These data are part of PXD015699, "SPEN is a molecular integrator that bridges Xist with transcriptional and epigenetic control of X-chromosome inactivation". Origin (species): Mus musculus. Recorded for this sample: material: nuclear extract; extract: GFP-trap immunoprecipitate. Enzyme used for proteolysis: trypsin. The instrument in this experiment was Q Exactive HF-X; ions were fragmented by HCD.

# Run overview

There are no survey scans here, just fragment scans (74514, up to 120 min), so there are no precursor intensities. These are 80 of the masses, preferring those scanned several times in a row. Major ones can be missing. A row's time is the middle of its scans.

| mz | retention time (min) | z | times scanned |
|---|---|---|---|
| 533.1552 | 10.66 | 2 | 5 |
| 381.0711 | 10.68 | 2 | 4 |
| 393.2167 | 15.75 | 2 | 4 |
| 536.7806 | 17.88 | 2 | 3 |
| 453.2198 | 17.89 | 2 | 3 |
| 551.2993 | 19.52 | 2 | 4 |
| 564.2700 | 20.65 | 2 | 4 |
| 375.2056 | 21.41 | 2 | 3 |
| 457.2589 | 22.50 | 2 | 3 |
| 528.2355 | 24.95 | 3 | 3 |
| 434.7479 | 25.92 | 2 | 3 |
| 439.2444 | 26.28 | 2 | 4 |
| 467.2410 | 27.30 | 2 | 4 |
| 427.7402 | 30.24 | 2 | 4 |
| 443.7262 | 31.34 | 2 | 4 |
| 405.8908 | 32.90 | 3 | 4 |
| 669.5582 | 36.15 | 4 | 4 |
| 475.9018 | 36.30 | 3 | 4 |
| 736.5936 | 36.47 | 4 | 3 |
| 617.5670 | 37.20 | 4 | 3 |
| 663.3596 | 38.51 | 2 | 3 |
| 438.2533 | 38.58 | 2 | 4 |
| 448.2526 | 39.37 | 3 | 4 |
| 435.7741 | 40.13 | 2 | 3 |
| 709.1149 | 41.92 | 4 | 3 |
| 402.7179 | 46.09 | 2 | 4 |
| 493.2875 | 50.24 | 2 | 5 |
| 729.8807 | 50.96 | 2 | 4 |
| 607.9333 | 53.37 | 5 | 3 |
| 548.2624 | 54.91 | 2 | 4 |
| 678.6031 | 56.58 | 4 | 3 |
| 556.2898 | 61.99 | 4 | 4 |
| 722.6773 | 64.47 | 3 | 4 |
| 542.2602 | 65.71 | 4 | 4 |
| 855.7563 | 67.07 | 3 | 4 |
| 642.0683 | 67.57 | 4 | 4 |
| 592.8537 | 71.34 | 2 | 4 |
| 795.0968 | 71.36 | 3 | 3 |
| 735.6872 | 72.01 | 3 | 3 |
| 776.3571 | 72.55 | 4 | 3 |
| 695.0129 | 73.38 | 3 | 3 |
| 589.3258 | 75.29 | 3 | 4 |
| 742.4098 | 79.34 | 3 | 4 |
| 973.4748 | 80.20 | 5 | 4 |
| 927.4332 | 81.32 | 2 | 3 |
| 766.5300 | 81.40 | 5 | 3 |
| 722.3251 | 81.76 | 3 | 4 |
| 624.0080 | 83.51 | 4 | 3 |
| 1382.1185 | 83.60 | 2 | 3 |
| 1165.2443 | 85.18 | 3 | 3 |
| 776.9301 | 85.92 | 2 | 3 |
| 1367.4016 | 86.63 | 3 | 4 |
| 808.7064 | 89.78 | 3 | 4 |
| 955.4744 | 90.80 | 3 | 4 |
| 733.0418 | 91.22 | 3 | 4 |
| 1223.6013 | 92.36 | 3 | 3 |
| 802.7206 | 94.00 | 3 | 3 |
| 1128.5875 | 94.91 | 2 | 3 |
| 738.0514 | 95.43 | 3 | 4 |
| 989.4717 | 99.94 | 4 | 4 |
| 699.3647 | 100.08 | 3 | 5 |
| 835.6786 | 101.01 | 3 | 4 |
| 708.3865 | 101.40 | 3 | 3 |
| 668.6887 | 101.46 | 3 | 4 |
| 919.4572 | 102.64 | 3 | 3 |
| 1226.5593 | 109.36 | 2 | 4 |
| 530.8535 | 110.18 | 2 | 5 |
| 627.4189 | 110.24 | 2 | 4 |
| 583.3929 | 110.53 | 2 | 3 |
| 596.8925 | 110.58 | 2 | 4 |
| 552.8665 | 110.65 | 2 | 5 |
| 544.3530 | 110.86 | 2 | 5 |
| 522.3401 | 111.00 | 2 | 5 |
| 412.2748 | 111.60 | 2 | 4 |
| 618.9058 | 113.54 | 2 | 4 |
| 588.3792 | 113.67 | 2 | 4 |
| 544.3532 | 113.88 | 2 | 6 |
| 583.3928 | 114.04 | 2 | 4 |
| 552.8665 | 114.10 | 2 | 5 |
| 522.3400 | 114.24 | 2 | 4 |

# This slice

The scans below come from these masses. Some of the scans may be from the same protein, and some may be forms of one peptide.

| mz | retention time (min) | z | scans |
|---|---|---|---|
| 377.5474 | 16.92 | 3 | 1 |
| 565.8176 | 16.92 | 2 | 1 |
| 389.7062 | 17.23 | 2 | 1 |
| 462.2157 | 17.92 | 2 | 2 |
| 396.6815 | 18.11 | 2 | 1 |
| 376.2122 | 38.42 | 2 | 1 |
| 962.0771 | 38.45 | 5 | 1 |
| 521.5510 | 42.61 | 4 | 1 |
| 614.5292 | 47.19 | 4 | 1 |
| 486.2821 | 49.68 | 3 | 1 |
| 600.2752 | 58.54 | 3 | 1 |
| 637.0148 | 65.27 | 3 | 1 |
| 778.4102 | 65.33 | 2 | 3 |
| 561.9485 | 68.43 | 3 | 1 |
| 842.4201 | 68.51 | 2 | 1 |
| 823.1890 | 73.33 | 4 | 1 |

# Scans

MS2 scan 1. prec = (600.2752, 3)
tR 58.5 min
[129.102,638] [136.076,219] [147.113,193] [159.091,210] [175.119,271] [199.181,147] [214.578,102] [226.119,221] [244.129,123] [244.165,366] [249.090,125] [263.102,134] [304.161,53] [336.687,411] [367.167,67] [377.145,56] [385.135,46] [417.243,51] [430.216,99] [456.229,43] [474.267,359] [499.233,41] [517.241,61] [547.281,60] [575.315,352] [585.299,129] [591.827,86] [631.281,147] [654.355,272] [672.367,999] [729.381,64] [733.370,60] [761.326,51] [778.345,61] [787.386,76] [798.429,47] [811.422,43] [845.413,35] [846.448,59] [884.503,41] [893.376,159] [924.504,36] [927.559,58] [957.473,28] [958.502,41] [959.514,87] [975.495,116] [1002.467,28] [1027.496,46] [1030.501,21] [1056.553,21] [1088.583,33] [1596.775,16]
Putative IDs: unknown

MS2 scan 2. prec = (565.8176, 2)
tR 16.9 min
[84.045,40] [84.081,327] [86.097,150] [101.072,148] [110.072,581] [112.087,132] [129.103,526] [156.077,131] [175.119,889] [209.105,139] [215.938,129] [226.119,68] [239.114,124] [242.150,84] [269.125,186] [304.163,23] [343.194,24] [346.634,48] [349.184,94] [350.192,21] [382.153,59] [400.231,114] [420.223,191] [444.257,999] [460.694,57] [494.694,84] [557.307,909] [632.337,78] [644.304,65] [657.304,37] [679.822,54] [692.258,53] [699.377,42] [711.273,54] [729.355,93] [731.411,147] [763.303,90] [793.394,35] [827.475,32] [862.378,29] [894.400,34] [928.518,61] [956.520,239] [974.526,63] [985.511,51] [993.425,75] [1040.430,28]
Putative IDs:
* KDRVTVQER 0.99
Fragment ions:
444.257 → y7²⁺
557.307 → precursor-NH3²⁺
175.119 → y1
84.081 → K-NH3 immonium
956.520 → b8
101.072 → Q immonium
731.411 → y6
112.087 → R-NH3 immonium
400.231 → b3
632.337 → y5
226.119 → b2-H2O
928.518 → a8
985.511 → y8-NH3
84.045 → E-H2O immonium
827.475 → b7
304.163 → y2

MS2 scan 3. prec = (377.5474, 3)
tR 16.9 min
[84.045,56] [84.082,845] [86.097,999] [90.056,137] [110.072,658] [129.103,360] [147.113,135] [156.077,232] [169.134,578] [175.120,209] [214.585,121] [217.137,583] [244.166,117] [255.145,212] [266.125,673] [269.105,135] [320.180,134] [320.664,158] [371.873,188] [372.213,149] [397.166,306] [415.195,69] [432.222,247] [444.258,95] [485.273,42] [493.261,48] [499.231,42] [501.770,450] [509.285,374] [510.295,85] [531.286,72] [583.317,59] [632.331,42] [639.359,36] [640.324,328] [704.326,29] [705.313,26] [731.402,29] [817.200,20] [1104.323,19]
Same neutral mass as scan 2, at another charge and at about the same time. The peaks in common include scan 2's y1, y5, y6 and y7²⁺.
Putative IDs:
* KDRVTVQER 0.99
Fragment ions:
84.082 → K-NH3 immonium
501.770 → y8²⁺
432.222 → y3
175.120 → y1
371.873 → precursor-NH3³⁺
444.258 → y7²⁺
531.286 → y4
415.195 → y3-NH3
583.317 → b5-NH3
84.045 → E-H2O immonium
493.261 → y8-NH3²⁺
632.331 → y5
731.402 → y6

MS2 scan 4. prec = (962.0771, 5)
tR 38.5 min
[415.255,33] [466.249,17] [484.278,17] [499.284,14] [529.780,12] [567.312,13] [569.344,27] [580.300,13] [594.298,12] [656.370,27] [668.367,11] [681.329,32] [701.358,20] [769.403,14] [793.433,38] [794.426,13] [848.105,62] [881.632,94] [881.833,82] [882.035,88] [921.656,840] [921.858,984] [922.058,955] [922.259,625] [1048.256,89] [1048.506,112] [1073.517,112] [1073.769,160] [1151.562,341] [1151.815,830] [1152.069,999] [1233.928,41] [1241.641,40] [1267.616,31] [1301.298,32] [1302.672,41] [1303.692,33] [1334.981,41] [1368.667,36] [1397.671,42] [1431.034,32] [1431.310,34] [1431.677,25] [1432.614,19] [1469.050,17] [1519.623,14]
Putative IDs: unidentified

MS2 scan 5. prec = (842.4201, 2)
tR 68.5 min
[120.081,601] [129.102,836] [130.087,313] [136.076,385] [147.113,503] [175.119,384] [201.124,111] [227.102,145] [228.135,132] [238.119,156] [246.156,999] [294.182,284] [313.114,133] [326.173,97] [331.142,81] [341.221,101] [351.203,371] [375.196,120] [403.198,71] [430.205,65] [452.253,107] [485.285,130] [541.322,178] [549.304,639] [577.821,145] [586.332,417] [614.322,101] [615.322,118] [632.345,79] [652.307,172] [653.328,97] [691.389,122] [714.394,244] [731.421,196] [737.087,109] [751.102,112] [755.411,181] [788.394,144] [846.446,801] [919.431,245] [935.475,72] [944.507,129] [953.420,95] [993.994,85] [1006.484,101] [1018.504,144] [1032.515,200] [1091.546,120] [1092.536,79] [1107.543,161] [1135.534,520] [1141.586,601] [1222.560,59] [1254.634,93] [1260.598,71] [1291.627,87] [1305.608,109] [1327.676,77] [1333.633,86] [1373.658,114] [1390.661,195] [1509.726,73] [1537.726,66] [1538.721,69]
Putative IDs:
* RSIQFVDWCPTGFK 0.99
Fragment ions:
129.102 → y1-H2O
846.446 → b7
549.304 → y5
120.081 → F immonium
1135.534 → b9
147.113 → y1
351.203 → y3
130.087 → y1-NH3
294.182 → y2
714.394 → b6-NH3
731.421 → b6
1390.661 → b12
652.307 → y6
1107.543 → a9
485.285 → b4
615.322 → b5-NH3
201.124 → internal SI
452.253 → y4
953.420 → y8
1333.633 → b11
632.345 → b5
1509.726 → y13-H2O
403.198 → internal PTGF
1538.721 → b13 M+1
1537.726 → b13

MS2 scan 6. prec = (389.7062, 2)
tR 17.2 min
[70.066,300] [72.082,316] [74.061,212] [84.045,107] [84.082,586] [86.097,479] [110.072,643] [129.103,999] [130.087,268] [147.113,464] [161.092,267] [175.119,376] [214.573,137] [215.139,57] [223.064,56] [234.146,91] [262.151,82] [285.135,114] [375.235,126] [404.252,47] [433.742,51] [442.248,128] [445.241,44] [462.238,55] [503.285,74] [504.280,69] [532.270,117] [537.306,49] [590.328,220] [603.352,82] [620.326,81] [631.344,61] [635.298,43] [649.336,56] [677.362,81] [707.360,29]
Putative IDs:
* TSSQLSR 0.99
Fragment ions:
86.097 → L/I immonium
175.119 → y1
161.092 → a2
590.328 → y5
74.061 → a1
375.235 → y3
84.045 → Q-NH3 immonium
262.151 → y2
677.362 → y6

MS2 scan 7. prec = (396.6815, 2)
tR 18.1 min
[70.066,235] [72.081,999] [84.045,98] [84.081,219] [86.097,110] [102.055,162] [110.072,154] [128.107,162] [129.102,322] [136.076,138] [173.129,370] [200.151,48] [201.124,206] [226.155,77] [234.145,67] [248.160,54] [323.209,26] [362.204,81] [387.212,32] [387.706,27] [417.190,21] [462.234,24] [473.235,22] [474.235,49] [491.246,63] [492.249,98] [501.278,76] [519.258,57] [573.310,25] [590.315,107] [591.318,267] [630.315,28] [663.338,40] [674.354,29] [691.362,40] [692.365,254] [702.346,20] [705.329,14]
Putative IDs:
* SGEGPMSK 0.90
Fragment ions:
129.102 → y1-H2O
70.066 → P immonium
84.081 → K-NH3 immonium
102.055 → E immonium
84.045 → E-H2O immonium
234.145 → y2
519.258 → y5
462.234 → y4
705.329 → y7
Probably mixed in: VTVENTK (2+, m/z 395.72): b2 201.124, y2 248.160, y3 362.204, y4 491.246, y5 590.315, y6 691.362

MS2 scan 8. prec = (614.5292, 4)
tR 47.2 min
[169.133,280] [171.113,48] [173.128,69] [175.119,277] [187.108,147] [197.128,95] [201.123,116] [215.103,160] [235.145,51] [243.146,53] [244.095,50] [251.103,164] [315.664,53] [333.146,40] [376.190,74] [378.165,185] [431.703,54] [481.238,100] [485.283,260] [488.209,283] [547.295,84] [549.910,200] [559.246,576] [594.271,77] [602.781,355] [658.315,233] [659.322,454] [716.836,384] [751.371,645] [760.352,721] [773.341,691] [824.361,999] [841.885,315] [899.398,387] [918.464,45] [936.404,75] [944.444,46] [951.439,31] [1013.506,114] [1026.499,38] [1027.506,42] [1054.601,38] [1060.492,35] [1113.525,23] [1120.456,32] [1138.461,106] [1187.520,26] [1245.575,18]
Putative IDs:
* SREDAVDYSDINEVAEDESRR 0.99
Fragment ions:
824.361 → b15-NH3²⁺
760.352 → y13²⁺
773.341 → b7
559.246 → b5
659.322 → y11²⁺
899.398 → y15²⁺
716.836 → y12²⁺
602.781 → y10²⁺
841.885 → y14²⁺
488.209 → b4
175.119 → y1
658.315 → b6
378.165 → b7-H2O²⁺
251.103 → internal YS
215.103 → internal VD
187.108 → internal VD-CO
1138.461 → b10
481.238 → y8²⁺
547.295 → y4
594.271 → y10-NH3²⁺
936.404 → b8
431.703 → y7²⁺
244.095 → internal NE
171.113 → internal AV
944.444 → y8-NH3
1120.456 → b10-H2O
1187.520 → y10-NH3

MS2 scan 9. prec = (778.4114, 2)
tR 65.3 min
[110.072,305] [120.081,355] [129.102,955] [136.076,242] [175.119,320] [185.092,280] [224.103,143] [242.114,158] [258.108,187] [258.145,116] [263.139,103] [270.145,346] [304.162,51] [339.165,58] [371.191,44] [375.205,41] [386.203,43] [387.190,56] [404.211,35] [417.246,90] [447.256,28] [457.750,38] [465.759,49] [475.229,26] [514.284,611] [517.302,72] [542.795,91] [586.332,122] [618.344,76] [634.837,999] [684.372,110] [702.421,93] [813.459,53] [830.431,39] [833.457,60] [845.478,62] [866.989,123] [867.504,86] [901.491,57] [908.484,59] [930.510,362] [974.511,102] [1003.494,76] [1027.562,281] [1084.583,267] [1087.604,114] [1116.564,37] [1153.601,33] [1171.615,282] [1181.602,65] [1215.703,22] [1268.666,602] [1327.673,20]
Putative IDs:
* STVPSGPPMTAILER 0.99
Fragment ions:
634.837 → y12²⁺
514.284 → y9²⁺
1268.666 → y12
930.510 → y8
270.145 → b3-H2O
175.119 → y1
1171.615 → y11
1027.562 → y9
185.092 → internal PS
1084.583 → y10
242.114 → internal PSG
224.103 → internal PSG-H2O
684.372 → y13²⁺
702.421 → y6
542.795 → y10²⁺
417.246 → y3
833.457 → y7
339.165 → internal PSGP
304.162 → y2
465.759 → y8²⁺
1153.601 → y11-H2O
Probably mixed in: SSTLKEIEDLKLENLTLQEK (3+, m/z 777.76): y3 404.211, b5 517.302, y5 618.344, y7 845.478, y8 974.511, b9 1003.494, y9 1087.604, y10 1215.703

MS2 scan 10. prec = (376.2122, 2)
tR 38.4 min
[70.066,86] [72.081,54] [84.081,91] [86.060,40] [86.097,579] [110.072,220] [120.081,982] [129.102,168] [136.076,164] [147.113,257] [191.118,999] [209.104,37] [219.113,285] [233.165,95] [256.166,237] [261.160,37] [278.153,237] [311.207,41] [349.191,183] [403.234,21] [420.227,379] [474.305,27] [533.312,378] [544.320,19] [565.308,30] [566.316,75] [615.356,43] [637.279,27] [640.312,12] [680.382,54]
Putative IDs:
* AFIAAMK 0.99
Fragment ions:
191.118 → a2
120.081 → F immonium
86.097 → L/I immonium
420.227 → y4
533.312 → y5
219.113 → b2
147.113 → y1
256.166 → internal IAA
278.153 → y2
349.191 → y3
129.102 → y1-H2O
233.165 → internal FI-CO
84.081 → K-NH3 immonium
680.382 → y6
261.160 → internal FI
403.234 → b4

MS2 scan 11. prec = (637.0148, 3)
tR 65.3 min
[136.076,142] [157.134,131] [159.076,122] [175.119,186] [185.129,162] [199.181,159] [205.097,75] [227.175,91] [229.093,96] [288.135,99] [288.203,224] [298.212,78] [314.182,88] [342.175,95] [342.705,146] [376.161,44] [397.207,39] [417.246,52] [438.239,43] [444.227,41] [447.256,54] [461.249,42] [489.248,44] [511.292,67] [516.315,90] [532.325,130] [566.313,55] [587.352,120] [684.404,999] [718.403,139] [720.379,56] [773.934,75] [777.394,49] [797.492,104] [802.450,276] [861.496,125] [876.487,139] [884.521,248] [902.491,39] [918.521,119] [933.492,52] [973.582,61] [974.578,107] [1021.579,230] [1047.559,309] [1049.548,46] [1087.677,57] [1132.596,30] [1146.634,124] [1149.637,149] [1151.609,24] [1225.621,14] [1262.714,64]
Putative IDs:
* GTFGGNIIQHSIPAVELR 0.99
Fragment ions:
684.404 → y6
802.450 → y15²⁺
884.521 → y8
1021.579 → y9
288.203 → y2
175.119 → y1
199.181 → internal II-CO
1149.637 → y10
342.705 → y6²⁺
159.076 → b2
587.352 → y5
797.492 → y7
288.135 → b3-H2O
229.093 → internal GGN
342.175 → internal GGNI
227.175 → internal II
516.315 → y4
205.097 → internal FG
773.934 → y14²⁺
511.292 → y9²⁺
1262.714 → y11
566.313 → y10-H2O²⁺
417.246 → y3
376.161 → internal FGGN
397.207 → internal PAVE
1225.621 → b12
Probably mixed in: KVESLWPIFR (2+, m/z 637.87): y4 532.325, y5 718.403, y7 918.521, y8 1047.559, y9 1146.634

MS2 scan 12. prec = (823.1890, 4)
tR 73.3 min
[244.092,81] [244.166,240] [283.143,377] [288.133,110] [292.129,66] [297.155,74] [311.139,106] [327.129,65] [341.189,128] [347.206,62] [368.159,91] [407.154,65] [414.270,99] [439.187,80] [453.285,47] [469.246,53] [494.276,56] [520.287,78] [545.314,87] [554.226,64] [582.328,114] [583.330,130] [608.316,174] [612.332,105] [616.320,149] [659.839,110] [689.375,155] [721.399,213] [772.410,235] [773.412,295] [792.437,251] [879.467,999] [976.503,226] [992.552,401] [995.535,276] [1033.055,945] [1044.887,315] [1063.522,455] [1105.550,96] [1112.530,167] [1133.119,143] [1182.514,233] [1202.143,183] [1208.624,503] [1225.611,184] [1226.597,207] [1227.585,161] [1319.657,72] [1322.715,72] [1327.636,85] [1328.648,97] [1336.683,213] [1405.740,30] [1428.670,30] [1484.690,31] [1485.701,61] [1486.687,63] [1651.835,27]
Putative IDs:
* GTFGGNIIQHSIPAVELRQPFFPTHMGPIK 0.60
Fragment ions:
1033.055 → y18²⁺
1208.624 → b12-NH3
995.535 → y27³⁺
1225.611 → b12
1112.530 → b11
1133.119 → y20²⁺
288.133 → b3-H2O
414.270 → y4
545.314 → y5
Probably mixed in: FYQDTISALNFTAR (2+, m/z 823.91): b2 311.139, y3 347.206, b4 554.226, y5 608.316, y6 721.399, y7 792.437, y8 879.467, y9 992.552, y12 1336.683

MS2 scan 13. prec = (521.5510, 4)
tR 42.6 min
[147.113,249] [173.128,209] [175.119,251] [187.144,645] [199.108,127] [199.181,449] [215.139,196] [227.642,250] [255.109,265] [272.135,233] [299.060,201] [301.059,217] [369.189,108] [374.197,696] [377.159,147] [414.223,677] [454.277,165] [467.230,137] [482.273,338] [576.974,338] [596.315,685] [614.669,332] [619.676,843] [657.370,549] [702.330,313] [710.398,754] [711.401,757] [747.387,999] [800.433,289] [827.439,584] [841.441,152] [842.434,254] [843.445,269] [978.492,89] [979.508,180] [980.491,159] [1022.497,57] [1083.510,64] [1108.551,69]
Putative IDs:
* IITRPMDLQTLRENVRK 0.90
Fragment ions:
619.676 → y15³⁺
711.401 → b12-NH3²⁺
414.223 → b7²⁺
827.439 → b7
657.370 → y16³⁺
199.181 → a2
800.433 → y13²⁺
147.113 → y1
841.441 → b14²⁺
Probably mixed in: DRPINFTQQHMPYFRK (4+, m/z 520.26): b2 272.135, b3 369.189, b4 482.273, b5 596.315, y5 710.398, y7 978.492

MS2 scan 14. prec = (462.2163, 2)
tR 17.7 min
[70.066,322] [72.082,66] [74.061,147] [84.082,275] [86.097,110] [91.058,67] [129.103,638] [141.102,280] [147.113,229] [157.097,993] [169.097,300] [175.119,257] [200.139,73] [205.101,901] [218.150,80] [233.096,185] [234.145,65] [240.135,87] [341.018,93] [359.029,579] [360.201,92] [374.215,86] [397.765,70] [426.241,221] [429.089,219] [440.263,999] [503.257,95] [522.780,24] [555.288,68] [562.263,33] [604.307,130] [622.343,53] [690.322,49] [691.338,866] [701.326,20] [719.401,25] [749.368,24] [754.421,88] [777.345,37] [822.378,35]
Putative IDs:
* TMSTEQAR 0.99
Fragment ions:
205.101 → a2
691.338 → y6
175.119 → y1
233.096 → b2
74.061 → a1
604.307 → y5
503.257 → y4
374.215 → y3
822.378 → y7

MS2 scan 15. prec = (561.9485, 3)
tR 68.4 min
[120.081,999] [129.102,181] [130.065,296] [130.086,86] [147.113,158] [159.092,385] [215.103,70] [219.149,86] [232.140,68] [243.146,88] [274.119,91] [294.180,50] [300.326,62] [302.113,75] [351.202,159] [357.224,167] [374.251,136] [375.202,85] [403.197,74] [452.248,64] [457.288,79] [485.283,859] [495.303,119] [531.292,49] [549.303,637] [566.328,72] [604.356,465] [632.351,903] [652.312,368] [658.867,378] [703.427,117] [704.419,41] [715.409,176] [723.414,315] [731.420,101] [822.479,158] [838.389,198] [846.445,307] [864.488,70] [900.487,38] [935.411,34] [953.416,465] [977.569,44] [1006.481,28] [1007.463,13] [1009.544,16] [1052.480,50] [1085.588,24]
Same neutral mass as scan 5, in a different charge state and at about the same time. Shared peaks include scan 5's b7, y1, y2, y3, y4, y5, y6 and y8.
Putative IDs:
* RSIQFVDWCPTGFK 0.99
Fragment ions:
120.081 → F immonium
632.351 → b5
485.283 → b4
549.303 → y5
604.356 → a5
953.416 → y8
159.092 → W immonium
652.312 → y6
846.445 → b7
838.389 → y7
129.102 → y1-H2O
357.224 → b3
351.202 → y3
147.113 → y1
703.427 → a6
731.420 → b6
274.119 → internal DW-CO
243.146 → b4²⁺
130.086 → y1-NH3
375.202 → internal QFV
457.288 → a4
302.113 → internal DW
403.197 → internal PTGF
215.103 → internal VD
452.248 → y4
294.180 → y2
1052.480 → y9
531.292 → y5-H2O
935.411 → y8-H2O

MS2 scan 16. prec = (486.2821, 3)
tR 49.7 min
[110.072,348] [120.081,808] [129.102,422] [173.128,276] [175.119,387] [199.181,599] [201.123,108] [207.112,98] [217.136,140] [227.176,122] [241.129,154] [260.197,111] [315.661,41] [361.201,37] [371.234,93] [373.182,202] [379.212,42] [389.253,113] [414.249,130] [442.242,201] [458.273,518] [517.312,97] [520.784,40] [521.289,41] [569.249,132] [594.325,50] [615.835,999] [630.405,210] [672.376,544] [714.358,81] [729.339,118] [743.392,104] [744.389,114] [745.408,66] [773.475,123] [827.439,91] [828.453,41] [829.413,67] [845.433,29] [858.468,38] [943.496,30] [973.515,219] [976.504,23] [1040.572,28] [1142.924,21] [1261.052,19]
Putative IDs:
* IITRPMDLQTLR 0.99
Fragment ions:
615.835 → y10²⁺
199.181 → a2
672.376 → y11²⁺
175.119 → y1
973.515 → y8
630.405 → y5
227.176 → b2
389.253 → y3
517.312 → y4
371.234 → y3-H2O
827.439 → b7
745.408 → y6

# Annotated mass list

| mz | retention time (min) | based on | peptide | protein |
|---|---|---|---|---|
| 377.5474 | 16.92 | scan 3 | KDRVTVQER | Mfap1a |
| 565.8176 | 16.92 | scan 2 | KDRVTVQER | Mfap1a |
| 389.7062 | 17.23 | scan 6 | TSSQLSR | Taf1 |
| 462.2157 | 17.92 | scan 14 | TMSTEQAR | Taf1 |
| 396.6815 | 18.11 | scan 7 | SGEGPMSK | Taf1 |
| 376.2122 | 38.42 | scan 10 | AFIAAMK | Taf1 (or a close relative) |
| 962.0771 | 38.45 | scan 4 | unassigned | - |
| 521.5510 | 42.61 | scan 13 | IITRPMDLQTLRENVRK | Taf1 |
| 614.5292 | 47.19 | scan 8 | SREDAVDYSDINEVAEDESRR | Taf1 |
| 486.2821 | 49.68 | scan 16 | IITRPMDLQTLR | Taf1 |
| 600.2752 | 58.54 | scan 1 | unassigned | - |
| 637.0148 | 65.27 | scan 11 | GTFGGNIIQHSIPAVELR | Taf1 |
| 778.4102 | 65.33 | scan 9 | STVPSGPPMTAILER | Sbf1 |
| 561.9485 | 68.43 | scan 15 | RSIQFVDWCPTGFK | Tuba1b (or a close relative) |
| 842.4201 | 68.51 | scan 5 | RSIQFVDWCPTGFK | Tuba1b (or a close relative) |
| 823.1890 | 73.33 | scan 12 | GTFGGNIIQHSIPAVELRQPFFPTHMGPIK (uncertain) | Taf1, if the peptide is right |

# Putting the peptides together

- Scans 6, 7, 8, 10, 11, 13, 14 and 16: 8 peptides of Transcription initiation factor TFIID subunit 1 (Taf1, Q80UV9). These scans cover residues 103-123, 603-620, 958-964, 1052-1067, 1134-1140 and 1441-1457 of its 1891 residues. 1 of the peptides could also come from a close relative. Scan 12 may belong here too.